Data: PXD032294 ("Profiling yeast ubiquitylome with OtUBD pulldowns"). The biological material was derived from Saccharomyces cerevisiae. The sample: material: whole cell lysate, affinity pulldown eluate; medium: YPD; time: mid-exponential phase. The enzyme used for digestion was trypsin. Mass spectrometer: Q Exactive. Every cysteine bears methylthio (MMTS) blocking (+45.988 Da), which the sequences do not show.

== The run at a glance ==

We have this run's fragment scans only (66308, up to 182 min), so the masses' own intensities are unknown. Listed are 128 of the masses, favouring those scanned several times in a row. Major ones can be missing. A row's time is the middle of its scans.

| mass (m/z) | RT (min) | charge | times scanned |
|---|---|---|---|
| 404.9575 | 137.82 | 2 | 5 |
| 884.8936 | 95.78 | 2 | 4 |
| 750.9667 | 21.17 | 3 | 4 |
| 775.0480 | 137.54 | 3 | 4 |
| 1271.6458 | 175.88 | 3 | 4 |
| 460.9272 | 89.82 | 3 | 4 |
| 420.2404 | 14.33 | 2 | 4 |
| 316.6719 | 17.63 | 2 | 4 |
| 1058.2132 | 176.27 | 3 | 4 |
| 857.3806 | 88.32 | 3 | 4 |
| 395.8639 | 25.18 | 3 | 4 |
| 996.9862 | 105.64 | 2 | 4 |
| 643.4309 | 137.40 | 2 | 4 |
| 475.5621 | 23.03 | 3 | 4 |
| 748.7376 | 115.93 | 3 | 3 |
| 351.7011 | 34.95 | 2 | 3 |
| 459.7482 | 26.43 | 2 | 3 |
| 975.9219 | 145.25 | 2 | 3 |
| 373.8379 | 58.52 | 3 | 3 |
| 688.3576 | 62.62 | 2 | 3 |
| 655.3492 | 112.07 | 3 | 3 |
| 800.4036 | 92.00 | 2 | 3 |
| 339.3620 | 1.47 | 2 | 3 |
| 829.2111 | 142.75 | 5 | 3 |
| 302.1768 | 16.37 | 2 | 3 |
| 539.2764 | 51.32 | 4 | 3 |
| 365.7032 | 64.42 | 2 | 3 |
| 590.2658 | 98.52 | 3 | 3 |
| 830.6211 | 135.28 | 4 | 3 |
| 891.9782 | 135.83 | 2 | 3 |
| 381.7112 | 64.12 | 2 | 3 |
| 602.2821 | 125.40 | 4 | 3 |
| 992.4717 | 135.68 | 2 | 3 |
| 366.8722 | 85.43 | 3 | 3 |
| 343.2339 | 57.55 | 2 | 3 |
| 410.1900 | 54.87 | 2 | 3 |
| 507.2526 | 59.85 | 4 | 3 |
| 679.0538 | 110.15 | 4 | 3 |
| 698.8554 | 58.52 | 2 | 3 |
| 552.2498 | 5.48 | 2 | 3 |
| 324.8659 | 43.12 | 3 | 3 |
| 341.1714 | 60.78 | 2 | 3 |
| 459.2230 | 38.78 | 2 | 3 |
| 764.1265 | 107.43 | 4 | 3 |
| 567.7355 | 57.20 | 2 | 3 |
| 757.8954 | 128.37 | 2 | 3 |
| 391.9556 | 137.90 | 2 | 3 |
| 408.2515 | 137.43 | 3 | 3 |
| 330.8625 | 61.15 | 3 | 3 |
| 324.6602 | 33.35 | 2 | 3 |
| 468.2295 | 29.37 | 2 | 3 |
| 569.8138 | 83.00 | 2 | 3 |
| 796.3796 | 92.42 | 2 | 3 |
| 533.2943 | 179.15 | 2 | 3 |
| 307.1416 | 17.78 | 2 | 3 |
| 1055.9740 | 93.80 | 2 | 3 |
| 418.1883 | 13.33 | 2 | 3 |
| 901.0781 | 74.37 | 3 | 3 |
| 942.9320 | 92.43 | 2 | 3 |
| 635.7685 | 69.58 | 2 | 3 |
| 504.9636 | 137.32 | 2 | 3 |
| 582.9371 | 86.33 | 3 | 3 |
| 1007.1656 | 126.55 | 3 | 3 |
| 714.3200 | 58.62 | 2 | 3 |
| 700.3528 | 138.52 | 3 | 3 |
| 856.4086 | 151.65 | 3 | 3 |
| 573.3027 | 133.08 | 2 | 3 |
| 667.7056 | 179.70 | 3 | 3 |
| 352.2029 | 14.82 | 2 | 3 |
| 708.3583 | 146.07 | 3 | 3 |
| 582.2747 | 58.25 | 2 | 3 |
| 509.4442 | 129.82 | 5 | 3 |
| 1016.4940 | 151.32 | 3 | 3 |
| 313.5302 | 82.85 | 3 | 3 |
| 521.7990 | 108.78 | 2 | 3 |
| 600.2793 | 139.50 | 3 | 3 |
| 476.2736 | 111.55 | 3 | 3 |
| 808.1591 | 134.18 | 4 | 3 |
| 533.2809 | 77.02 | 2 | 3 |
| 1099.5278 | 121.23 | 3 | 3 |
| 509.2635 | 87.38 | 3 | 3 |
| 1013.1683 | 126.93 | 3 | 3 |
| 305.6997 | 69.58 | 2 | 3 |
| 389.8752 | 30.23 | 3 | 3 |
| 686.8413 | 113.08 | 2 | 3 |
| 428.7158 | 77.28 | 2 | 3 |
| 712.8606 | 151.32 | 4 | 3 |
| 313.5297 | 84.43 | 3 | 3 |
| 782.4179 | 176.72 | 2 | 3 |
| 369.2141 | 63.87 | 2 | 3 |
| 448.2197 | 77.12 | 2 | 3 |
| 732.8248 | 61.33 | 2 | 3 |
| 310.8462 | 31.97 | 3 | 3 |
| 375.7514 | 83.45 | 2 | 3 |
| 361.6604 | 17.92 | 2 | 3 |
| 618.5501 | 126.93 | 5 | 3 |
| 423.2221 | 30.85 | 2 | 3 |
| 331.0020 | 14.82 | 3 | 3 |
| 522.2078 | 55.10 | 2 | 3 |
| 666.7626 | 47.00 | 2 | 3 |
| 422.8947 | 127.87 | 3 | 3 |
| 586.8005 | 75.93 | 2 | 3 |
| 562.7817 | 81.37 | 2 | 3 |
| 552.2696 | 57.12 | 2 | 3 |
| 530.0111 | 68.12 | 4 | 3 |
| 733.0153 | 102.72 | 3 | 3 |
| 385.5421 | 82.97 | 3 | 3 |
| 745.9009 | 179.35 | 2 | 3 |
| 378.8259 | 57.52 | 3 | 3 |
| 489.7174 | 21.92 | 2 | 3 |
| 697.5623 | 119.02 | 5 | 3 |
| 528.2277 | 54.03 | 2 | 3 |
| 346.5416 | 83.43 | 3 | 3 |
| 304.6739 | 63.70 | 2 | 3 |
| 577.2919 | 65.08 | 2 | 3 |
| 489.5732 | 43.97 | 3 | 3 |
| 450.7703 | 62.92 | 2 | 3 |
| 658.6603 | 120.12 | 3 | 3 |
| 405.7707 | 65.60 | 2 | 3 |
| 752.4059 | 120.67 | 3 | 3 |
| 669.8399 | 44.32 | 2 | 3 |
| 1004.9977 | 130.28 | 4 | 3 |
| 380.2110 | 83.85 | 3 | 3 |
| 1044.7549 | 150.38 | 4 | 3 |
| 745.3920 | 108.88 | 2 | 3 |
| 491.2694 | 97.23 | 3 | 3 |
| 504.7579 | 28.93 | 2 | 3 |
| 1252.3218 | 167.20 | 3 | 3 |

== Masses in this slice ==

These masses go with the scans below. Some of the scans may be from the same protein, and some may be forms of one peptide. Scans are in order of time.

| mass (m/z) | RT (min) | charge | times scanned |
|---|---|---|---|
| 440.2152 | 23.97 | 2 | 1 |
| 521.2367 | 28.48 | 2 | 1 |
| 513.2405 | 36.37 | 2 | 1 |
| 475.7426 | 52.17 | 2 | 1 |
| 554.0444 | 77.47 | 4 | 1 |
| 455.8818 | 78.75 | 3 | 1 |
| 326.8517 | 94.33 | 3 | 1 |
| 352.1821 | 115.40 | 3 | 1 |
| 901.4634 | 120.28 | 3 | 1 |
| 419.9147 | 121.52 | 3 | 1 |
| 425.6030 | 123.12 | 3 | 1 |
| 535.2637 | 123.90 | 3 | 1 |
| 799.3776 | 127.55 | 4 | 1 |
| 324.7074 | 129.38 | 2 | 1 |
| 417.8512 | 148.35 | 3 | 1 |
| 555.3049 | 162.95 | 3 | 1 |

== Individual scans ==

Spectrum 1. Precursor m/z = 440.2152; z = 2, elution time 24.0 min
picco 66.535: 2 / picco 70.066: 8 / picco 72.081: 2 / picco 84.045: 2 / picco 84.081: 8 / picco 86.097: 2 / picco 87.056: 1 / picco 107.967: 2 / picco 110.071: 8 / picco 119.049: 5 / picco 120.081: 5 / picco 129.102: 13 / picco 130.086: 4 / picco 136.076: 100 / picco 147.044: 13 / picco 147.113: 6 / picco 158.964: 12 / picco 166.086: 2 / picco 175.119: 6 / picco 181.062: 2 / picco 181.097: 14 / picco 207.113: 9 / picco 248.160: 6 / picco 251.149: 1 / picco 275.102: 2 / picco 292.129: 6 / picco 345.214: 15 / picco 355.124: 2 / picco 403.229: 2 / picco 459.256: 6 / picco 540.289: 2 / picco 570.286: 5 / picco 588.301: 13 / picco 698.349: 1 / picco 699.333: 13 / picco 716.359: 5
Assigned peaks: {"P immonium": 70.066, "E-H2O immonium": 84.045, "K-NH3 immonium": 84.081, "N immonium": 87.056, "y1-H2O": 129.102, "y1-NH3": 130.086, "Y immonium": 136.076, "y1": 147.113, "y2": 248.160, "b2-NH3": 275.102, "b2": 292.129, "y3": 345.214, "y4": 459.256, "y5-H2O": 570.286, "y5": 588.301, "y6-H2O": 698.349, "y6-NH3": 699.333, "y6": 716.359}
What it could be:
#1 YQENPTK - 99%

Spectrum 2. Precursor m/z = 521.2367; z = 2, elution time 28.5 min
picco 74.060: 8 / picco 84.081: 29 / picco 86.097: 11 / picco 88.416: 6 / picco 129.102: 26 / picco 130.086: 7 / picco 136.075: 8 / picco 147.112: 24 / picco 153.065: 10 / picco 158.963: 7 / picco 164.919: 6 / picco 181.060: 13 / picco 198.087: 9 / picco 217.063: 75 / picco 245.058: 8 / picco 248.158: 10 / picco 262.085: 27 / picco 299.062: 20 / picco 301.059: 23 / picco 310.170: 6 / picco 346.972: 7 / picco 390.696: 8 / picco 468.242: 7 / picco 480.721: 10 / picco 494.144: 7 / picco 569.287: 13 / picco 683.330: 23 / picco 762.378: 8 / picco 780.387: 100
Assigned peaks: {"T immonium": 74.060, "K-NH3 immonium": 84.081, "y1-H2O": 129.102, "y1-NH3": 130.086, "Y immonium": 136.075, "y1": 147.112, "b2-CH4SO": 198.087, "b2-NH3": 245.058, "b2": 262.085, "y2": 310.170, "y7^2+": 390.696, "y4": 468.242, "y5": 569.287, "y6": 683.330, "y7-H2O": 762.378, "y7": 780.387}
What it could be:
#1 M[Oxidation]NPNTTGYK - 99%

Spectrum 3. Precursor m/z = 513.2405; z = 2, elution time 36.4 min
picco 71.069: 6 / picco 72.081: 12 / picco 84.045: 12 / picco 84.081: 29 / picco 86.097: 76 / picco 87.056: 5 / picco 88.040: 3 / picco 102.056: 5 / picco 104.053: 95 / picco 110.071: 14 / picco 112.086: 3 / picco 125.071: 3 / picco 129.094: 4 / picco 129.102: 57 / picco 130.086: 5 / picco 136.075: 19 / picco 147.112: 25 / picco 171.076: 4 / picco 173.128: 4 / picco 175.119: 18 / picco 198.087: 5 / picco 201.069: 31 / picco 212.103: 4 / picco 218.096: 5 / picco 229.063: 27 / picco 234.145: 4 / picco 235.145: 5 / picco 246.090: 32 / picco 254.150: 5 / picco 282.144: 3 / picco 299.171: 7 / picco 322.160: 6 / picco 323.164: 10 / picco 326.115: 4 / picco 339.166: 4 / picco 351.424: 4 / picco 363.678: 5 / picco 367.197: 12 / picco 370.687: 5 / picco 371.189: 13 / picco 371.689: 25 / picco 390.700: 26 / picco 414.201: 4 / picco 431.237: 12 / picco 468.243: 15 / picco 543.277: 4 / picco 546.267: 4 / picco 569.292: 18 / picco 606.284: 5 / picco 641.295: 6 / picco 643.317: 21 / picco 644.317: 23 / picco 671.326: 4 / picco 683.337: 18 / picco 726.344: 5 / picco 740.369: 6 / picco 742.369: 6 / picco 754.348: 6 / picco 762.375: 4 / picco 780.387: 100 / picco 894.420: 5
Compared with scan 2, the neutral mass is about 15.99 Da lighter. The peaks in common include scan 2's y1, y4, y5, y6, y7 and y7^2+. Shifted by that mass: scan 2's b2 to 246.090.
Assigned peaks: {"K-NH3 immonium": 84.081, "N immonium": 87.056, "M immonium": 104.053, "y1-H2O": 129.102, "y1-NH3": 130.086, "Y immonium": 136.075, "y1": 147.112, "int NP": 212.103, "a2": 218.096, "b2-NH3": 229.063, "b2": 246.090, "b3-NH3": 326.115, "y3": 367.197, "y7^2+": 390.700, "int PNTT": 414.201, "y4": 468.243, "y5": 569.292, "y6": 683.337, "y7-H2O": 762.375, "y7": 780.387}
What it could be:
#1 MNPNTTGYK - 99%

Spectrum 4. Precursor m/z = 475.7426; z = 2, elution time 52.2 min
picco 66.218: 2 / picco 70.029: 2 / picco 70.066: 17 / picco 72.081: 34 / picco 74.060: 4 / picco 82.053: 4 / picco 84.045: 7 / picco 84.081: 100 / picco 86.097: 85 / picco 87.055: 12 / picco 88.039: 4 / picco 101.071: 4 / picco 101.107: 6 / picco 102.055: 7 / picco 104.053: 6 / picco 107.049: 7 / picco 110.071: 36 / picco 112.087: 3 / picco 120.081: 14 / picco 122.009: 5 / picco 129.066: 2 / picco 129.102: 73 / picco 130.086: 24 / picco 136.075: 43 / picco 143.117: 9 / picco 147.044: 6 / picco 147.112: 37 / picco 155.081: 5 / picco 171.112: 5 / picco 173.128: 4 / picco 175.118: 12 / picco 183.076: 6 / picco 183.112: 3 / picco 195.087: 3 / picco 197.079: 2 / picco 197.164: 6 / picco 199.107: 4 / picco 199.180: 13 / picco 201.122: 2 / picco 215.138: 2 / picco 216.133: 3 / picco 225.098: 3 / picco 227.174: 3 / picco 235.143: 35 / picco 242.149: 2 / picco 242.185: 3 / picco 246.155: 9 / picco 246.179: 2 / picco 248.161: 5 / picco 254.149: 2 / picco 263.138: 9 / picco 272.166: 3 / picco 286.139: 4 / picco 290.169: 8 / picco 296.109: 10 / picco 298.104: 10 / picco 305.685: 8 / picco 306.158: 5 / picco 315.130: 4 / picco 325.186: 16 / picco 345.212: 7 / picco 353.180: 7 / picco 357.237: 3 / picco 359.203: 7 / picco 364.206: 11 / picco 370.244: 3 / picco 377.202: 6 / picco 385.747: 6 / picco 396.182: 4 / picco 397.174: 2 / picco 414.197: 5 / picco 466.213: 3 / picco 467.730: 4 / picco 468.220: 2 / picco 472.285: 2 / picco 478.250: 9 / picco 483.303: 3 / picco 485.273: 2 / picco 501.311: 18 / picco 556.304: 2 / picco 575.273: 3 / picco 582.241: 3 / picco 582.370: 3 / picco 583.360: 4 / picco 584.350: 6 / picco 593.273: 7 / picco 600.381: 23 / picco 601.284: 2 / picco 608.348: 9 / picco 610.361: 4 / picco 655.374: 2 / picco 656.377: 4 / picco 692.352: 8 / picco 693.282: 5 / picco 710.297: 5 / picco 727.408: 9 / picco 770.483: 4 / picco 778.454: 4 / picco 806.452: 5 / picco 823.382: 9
Assigned peaks: {"V immonium": 72.081, "Q-NH3 immonium": 84.045, "K-NH3 immonium": 84.081, "L/I immonium": 86.097, "D immonium": 88.039, "Q immonium": 101.071, "a1": 101.107, "y1-H2O": 129.102, "y1-NH3": 130.086, "y1": 147.112, "y4-NH3^2+": 225.098, "b2": 242.185, "int DAV": 286.139, "y2": 296.109, "int QDA": 315.130, "b3": 370.244, "int QDAV": 414.197, "y4": 466.213, "b4": 485.273, "b5": 556.304, "b6": 655.374}
What it could be:
#1 KLQDAVCK - 99%

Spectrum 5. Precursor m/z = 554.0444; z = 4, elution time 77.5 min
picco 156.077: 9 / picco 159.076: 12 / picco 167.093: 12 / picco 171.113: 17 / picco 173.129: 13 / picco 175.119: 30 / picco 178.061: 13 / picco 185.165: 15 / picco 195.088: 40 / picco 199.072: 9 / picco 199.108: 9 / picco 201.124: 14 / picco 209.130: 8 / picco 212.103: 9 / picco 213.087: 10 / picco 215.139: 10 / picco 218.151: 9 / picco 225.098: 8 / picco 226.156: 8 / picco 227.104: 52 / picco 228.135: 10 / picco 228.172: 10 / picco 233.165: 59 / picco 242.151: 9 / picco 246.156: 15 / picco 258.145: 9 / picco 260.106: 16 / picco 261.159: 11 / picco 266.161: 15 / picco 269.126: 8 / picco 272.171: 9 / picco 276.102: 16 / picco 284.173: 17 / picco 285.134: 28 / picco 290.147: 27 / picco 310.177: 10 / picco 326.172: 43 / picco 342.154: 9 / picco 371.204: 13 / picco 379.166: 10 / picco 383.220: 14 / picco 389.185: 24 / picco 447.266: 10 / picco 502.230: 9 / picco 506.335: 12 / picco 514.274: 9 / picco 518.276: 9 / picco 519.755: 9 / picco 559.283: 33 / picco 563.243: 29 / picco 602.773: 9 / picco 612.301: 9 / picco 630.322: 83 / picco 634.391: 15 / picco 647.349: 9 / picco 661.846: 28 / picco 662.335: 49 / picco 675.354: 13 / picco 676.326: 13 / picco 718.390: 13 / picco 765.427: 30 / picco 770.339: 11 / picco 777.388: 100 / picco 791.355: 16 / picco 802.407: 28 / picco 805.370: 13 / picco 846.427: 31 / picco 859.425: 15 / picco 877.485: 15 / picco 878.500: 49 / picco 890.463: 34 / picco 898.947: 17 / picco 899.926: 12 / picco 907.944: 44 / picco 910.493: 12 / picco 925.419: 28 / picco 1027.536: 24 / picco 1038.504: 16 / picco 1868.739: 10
Assigned peaks: {"b2": 171.113, "y2-H2O": 266.161, "y2": 284.173, "y3": 371.204, "y9^2+": 514.274, "y5": 559.283, "y6-H2O": 612.301, "y6": 630.322, "b12^2+": 661.846, "b13^2+": 718.390, "y7": 777.388, "y15^2+": 859.425, "y8": 890.463, "y16-H2O^2+": 898.947, "y16^2+": 907.944, "y9": 1027.536}
What it could be:
#1 IGVKPN[Deamidated]GENKFHIFASTSHK selected as M+1 - 50%
#2 IGVKPNGEN[Deamidated]KFHIFASTSHK selected as M+1 - 40%

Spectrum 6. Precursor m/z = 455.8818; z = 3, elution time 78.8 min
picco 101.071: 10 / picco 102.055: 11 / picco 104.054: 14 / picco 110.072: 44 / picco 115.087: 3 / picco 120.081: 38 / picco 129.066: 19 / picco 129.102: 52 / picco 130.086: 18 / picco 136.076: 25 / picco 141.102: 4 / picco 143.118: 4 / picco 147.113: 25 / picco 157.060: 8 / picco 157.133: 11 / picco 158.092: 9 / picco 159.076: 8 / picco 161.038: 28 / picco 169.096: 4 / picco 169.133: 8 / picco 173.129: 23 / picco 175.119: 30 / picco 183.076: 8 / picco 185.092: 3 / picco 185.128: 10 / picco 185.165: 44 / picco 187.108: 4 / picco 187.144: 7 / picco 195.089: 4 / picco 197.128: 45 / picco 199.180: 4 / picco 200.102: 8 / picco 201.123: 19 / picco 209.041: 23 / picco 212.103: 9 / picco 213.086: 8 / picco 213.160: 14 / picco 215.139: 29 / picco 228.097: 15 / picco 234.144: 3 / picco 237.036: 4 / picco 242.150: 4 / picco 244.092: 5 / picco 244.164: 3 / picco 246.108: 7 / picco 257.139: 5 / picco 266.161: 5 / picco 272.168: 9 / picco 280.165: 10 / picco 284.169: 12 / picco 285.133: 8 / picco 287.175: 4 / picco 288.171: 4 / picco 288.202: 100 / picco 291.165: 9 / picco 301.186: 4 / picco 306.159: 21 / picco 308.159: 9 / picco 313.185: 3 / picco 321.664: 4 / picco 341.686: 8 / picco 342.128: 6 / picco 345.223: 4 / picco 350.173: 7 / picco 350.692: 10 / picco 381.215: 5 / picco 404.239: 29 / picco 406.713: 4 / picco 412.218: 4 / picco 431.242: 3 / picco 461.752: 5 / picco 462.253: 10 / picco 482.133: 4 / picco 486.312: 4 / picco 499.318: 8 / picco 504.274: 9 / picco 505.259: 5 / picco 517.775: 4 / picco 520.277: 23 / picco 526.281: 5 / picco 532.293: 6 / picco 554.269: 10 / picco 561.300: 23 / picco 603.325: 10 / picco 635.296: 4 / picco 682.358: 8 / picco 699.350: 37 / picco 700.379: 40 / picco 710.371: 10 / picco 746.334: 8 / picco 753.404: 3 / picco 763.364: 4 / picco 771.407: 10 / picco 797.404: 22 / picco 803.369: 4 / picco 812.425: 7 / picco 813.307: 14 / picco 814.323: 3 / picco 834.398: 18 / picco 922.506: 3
Assigned peaks: {"H immonium": 110.072, "F immonium": 120.081, "y1-H2O": 129.102, "y1-NH3": 130.086, "y1": 147.113, "a2": 209.041, "int SSA-H2O": 228.097, "b2": 237.036, "int SSA": 246.108, "y2-H2O": 266.161, "y2": 284.169, "y6-H2O^2+": 341.686, "y6^2+": 350.692, "y3": 431.242, "b5": 482.133, "y4": 532.293, "int PATFH": 554.269, "y5": 603.325, "y6-H2O": 682.358, "y6": 700.379, "y7-H2O": 753.404, "y7": 771.407}
What it could be:
#1 SCSSALAPATFHK - 99%

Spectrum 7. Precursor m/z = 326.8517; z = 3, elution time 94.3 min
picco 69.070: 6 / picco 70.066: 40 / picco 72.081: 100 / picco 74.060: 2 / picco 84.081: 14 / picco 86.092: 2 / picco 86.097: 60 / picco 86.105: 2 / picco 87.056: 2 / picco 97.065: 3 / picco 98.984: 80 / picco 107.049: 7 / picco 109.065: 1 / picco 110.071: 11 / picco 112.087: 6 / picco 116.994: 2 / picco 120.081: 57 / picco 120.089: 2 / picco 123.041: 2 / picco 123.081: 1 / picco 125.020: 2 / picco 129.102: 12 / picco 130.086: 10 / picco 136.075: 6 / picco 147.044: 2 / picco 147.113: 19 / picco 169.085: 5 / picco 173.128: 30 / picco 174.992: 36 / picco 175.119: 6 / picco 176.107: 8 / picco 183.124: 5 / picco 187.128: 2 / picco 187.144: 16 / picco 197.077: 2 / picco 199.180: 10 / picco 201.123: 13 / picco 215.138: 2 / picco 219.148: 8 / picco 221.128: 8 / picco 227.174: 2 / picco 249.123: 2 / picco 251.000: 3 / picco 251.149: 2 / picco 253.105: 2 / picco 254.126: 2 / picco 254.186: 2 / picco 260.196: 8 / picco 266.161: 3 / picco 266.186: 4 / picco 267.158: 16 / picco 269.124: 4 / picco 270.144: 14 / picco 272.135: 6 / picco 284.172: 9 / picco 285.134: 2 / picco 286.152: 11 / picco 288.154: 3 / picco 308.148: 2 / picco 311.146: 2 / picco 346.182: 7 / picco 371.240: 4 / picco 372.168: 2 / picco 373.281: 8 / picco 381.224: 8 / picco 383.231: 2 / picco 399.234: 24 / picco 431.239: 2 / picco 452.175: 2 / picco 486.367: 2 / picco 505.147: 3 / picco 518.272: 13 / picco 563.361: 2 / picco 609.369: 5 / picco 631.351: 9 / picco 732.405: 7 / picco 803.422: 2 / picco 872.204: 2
Assigned peaks: {"V immonium": 72.081, "y1^2+": 74.060, "K-NH3 immonium": 84.081, "L/I immonium": 86.097, "H immonium": 110.071, "F immonium": 120.081, "y1-H2O": 129.102, "y1-NH3": 130.086, "y1": 147.113, "a2": 219.148, "y2-H2O": 266.161, "y2": 284.172, "int SFH": 372.168, "y3": 431.239, "y4": 518.272, "y5": 631.351, "y6": 732.405}
What it could be:
#1 VFTLSFHK - 99%

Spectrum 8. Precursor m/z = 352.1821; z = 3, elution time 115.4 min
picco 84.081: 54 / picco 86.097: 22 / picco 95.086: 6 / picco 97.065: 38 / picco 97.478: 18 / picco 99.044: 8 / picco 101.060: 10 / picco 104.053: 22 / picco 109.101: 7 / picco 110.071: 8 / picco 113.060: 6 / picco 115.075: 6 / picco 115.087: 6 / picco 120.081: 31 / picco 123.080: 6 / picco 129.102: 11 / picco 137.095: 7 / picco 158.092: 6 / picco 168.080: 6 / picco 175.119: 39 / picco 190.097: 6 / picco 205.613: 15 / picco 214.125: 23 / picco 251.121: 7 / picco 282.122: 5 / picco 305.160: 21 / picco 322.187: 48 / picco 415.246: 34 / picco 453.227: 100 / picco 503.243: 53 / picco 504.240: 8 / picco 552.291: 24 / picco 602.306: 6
Assigned peaks: {"K-NH3 immonium": 84.081, "M immonium": 104.053, "F immonium": 120.081, "y1-NH3": 158.092, "y1": 175.119, "y2-NH3": 305.160, "y2": 322.187, "y3": 453.227, "b4": 503.243, "y4": 552.291, "b5": 602.306}
What it could be:
#1 KGWMVMFR - 99%

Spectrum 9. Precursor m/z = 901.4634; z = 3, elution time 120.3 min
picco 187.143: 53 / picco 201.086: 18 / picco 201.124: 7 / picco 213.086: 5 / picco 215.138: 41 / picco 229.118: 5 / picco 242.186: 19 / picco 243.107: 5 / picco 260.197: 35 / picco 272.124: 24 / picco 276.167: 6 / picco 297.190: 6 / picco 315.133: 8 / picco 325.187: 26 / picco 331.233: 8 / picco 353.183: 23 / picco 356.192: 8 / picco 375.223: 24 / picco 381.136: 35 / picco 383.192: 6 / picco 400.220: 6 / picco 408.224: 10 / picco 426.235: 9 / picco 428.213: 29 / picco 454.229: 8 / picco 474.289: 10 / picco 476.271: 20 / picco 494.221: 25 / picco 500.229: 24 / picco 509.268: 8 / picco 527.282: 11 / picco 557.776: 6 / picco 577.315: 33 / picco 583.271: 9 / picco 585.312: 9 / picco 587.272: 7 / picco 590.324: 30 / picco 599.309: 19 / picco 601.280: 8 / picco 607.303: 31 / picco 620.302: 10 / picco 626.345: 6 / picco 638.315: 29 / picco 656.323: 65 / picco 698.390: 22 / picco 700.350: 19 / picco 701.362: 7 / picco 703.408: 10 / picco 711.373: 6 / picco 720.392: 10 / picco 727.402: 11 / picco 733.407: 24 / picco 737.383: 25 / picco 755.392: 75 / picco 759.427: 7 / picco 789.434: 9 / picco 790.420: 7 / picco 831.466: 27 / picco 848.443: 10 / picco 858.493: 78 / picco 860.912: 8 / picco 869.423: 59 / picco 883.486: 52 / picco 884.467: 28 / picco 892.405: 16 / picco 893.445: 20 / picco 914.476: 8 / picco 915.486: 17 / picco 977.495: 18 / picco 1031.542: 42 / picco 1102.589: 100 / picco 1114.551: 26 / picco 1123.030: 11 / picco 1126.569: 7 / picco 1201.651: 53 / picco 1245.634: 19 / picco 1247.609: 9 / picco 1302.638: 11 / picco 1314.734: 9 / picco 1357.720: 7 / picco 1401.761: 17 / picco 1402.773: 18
Assigned peaks: {"a2": 187.143, "b2": 215.138, "y2-H2O": 242.186, "y2": 260.197, "y3": 331.233, "y10-NH3^2+": 557.776, "b11^2+": 599.309, "y7": 789.434, "y16^2+": 893.445, "b8": 914.476, "b8 13C": 915.486, "y10-NH3": 1114.551, "b10": 1126.569, "y11": 1245.634}
What it could be:
#1 TIIKDLDDPDAEKNDNLSLEEALK selected as M+3 - 75%

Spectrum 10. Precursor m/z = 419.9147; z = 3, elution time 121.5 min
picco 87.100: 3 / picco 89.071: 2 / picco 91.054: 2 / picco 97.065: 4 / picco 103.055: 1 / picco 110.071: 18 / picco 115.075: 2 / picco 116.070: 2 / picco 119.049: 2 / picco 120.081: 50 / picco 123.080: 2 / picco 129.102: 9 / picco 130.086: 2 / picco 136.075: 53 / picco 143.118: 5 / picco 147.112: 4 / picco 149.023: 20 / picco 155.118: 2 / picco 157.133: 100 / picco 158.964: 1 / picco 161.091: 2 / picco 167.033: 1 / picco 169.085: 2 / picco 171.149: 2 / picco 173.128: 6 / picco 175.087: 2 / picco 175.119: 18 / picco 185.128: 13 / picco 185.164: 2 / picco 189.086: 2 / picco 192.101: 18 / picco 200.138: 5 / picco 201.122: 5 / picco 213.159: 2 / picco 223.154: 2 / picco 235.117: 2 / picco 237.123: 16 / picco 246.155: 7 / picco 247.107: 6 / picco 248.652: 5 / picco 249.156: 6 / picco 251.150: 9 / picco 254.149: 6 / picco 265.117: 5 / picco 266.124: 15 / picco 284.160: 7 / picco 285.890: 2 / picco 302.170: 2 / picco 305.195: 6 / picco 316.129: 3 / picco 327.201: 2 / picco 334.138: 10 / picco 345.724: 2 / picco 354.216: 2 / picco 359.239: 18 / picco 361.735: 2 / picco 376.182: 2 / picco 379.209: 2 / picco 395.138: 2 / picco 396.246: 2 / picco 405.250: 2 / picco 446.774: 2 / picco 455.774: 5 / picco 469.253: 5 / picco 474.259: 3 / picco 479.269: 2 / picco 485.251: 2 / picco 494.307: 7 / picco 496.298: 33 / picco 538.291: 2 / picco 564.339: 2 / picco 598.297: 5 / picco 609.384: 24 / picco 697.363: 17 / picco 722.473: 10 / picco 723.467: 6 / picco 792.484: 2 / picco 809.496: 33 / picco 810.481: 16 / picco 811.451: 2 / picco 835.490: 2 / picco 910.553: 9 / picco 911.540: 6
Assigned peaks: {"H immonium": 110.071, "Y immonium": 136.075, "a2": 157.133, "int TS-CO": 161.091, "int SL-CO": 173.128, "y1": 175.119, "b2": 185.128, "int TS": 189.086, "int SL": 201.122, "int LH-CO": 223.154, "int YT-CO": 237.123, "y2": 246.155, "int YT-H2O": 247.107, "y4^2+": 248.652, "int LH": 251.150, "int YT": 265.117, "int TSL-H2O": 284.160, "int TSL": 302.170, "y5^2+": 305.195, "y3": 359.239, "y6^2+": 361.735, "y7-H2O^2+": 396.246, "y7^2+": 405.250, "y8-H2O^2+": 446.774, "y8^2+": 455.774, "y4-NH3": 479.269, "y4": 496.298, "y5": 609.384, "y6": 722.473, "y7": 809.496, "y8": 910.553}
What it could be:
#1 AIYTSLLHLAR - 99%

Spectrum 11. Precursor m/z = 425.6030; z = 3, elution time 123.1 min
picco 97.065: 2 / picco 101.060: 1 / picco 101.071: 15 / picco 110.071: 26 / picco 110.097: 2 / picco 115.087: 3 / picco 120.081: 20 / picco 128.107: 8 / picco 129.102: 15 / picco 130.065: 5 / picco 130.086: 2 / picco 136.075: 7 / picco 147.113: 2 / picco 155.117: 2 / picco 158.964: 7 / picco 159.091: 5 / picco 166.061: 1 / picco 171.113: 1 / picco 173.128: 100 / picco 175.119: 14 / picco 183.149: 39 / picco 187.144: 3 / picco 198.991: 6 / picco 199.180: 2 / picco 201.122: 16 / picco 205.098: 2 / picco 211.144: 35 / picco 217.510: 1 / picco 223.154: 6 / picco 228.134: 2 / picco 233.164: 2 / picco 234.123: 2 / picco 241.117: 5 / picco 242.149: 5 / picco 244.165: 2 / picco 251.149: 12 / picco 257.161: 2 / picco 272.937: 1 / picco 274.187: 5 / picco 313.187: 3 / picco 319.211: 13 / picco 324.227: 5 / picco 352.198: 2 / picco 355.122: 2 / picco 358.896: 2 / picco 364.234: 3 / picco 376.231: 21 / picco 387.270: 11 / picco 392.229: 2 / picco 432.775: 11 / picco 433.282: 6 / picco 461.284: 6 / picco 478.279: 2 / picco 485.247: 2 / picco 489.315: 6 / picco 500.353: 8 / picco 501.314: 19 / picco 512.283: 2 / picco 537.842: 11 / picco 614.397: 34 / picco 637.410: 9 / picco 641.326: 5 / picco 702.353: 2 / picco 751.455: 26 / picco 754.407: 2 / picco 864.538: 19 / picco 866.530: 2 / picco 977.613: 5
Assigned peaks: {"H immonium": 110.071, "a2": 173.128, "y1": 175.119, "int PL-CO": 183.149, "b2": 201.122, "int PL": 211.144, "int LH-CO": 223.154, "int LN": 228.134, "int LH": 251.149, "y2-NH3": 257.161, "y2": 274.187, "int PLL": 324.227, "y9^3+": 358.896, "int LLH": 364.234, "y6^2+": 376.231, "y3": 387.270, "y7^2+": 432.775, "int PLLH": 461.284, "int LHLN": 478.279, "y8^2+": 489.315, "y4": 501.314, "y9^2+": 537.842, "y5": 614.397, "y6": 751.455, "y7": 864.538}
What it could be:
#1 TVPLLHLNIVR - 99%

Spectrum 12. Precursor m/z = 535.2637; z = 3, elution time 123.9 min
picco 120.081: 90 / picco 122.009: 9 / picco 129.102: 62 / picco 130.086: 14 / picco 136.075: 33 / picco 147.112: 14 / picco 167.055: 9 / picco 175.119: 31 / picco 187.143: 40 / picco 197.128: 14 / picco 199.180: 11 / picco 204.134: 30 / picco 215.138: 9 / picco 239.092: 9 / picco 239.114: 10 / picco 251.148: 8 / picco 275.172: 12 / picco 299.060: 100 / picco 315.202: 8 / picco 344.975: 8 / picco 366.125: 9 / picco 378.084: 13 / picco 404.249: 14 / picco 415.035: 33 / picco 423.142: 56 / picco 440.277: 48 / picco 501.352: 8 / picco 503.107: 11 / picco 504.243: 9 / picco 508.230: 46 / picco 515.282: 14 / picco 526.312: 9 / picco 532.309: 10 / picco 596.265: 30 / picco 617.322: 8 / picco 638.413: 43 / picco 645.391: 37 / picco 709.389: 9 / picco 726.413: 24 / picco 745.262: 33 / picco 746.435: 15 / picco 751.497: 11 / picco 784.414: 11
Assigned peaks: {"y1-H2O": 129.102, "y1-NH3": 130.086, "y1": 147.112, "y2": 204.134, "b2": 239.114, "y4": 404.249, "y5-NH3": 515.282, "y5": 532.309, "b5": 596.265, "y6": 645.391, "b6": 745.262, "y7": 746.435}
What it could be:
#1 THLDECLTLQSLGK - 99%

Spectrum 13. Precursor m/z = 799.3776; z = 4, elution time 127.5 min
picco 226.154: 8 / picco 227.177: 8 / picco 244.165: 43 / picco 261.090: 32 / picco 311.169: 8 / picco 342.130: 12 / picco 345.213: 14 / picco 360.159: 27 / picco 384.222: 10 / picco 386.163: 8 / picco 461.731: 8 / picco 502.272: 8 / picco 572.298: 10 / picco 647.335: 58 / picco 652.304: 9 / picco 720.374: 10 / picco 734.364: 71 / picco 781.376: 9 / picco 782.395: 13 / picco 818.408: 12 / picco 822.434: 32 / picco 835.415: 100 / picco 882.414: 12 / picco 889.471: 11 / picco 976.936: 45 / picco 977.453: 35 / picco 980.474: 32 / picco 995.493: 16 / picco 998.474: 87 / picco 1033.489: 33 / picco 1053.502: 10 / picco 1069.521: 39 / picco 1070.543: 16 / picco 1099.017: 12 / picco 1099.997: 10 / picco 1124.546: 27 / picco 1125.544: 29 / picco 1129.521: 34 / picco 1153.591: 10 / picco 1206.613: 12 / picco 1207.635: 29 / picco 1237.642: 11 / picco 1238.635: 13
Assigned peaks: {"y2-H2O": 226.154, "y2": 244.165, "int PED": 342.130, "y3": 345.213, "y4-H2O": 384.222, "b8^2+": 461.731, "y6-H2O": 572.298, "y7": 647.335, "y8": 734.364, "b14^2+": 818.408, "y9": 835.415, "b17^2+": 976.936, "y10-H2O": 980.474, "y10": 998.474, "b18^2+": 1033.489, "b9": 1069.521, "b19^2+": 1099.017, "y11": 1129.521}
What it could be:
#1 AKDEVELHFPKPEDPACIMYTSGSTGTPK - 90%

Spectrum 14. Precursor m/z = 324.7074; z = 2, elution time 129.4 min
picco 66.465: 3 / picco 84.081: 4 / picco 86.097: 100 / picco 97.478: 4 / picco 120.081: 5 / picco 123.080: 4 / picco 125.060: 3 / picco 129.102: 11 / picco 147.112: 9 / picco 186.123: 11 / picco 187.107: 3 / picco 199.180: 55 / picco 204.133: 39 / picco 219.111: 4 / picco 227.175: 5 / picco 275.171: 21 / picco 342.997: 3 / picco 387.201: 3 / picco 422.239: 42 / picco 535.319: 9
Assigned peaks: no ion series assigned
What it could be: no reliable match

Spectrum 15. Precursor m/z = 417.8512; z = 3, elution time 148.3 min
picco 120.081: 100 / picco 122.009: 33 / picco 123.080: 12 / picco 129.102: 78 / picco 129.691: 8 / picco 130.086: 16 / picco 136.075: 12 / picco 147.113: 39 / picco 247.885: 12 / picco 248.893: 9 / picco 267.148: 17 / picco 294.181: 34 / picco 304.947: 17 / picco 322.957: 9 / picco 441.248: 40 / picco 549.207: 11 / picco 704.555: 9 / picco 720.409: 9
Assigned peaks: {"F immonium": 120.081, "y1-H2O": 129.102, "y1-NH3": 130.086, "y1": 147.113, "y2": 294.181, "y3": 441.248, "b5": 549.207}
What it could be:
#1 KVDGCCIFFK - 90%

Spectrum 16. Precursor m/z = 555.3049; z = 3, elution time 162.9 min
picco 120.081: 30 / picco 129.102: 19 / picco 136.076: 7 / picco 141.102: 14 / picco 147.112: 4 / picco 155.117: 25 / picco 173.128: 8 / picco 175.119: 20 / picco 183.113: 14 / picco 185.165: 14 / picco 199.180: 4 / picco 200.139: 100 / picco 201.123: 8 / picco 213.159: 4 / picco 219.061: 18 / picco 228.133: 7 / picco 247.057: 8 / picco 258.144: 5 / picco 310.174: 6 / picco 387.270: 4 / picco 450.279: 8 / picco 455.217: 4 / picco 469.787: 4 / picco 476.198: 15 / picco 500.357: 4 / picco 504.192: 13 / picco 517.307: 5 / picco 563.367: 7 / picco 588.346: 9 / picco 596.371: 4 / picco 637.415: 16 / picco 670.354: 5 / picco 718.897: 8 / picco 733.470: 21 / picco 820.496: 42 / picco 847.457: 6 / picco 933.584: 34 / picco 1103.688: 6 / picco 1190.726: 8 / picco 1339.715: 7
Assigned peaks: {"F immonium": 120.081, "int LS-CO": 173.128, "y1": 175.119, "int LS-H2O": 183.113, "a2": 200.139, "int LS": 201.123, "int PC-CO": 219.061, "b2": 228.133, "int PC": 247.057, "int SGL": 258.144, "y3": 450.279, "int PCSGL": 504.192, "y4": 563.367, "y12^2+": 670.354, "y13^2+": 718.897, "y6": 733.470, "y7": 820.496, "y8": 933.584, "y10": 1103.688, "y11": 1190.726, "y12": 1339.715}
What it could be:
#1 NIPCSGLLSGLIFKR - 99%

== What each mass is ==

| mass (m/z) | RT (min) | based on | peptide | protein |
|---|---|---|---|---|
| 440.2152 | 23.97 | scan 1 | YQENPTK | TRM1 |
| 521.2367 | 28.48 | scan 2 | M[Oxidation]NPNTTGYK | TRM1 |
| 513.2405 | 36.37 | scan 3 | MNPNTTGYK | TRM1 |
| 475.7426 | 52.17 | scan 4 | KLQDAVCK | FAA4 |
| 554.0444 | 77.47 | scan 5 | IGVKPN[Deamidated]GENKFHIFASTSHK selected as M+1 (uncertain) | FAA4 |
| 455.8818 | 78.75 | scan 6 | SCSSALAPATFHK | PCS60 |
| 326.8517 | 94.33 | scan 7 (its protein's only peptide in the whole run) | VFTLSFHK | HOS2 (rests on one peptide) |
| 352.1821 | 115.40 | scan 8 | KGWMVMFR | RAD18 |
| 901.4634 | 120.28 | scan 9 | TIIKDLDDPDAEKNDNLSLEEALK selected as M+3 (uncertain) | PDS5, if the peptide is right |
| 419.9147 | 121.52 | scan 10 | AIYTSLLHLAR | PDS5 |
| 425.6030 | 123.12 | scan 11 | TVPLLHLNIVR | PCS60 |
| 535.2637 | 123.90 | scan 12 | THLDECLTLQSLGK | RAD18 |
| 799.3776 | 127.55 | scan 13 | AKDEVELHFPKPEDPACIMYTSGSTGTPK | FAA4 |
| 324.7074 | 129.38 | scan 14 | unknown | - |
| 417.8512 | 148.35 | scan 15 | KVDGCCIFFK | CCR4 |
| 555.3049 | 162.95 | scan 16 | NIPCSGLLSGLIFKR | FAA4 |

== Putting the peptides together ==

- Scans 1, 2 and 3: 2 peptides of tRNA (guanine(26)-N(2))-dimethyltransferase, mitochondrial (TRM1, P15565). These scans cover residues 502-510 and 553-559 of its 570 residues.
- Scans 4, 5, 13 and 16: 4 peptides of Long-chain-fatty-acid--CoA ligase 4 (FAA4, P47912). These scans cover residues 119-138, 250-278, 400-414 and 626-633 of its 694 residues.
- Scans 6 and 11: 2 peptides of Oxalate--CoA ligase (PCS60, P38137). These scans cover residues 206-216 and 309-321 of its 543 residues.
- Scans 8 and 12: 2 peptides of Postreplication repair E3 ubiquitin-protein ligase RAD18 (RAD18, P10862). These scans cover residues 205-218 and 385-392 of its 487 residues.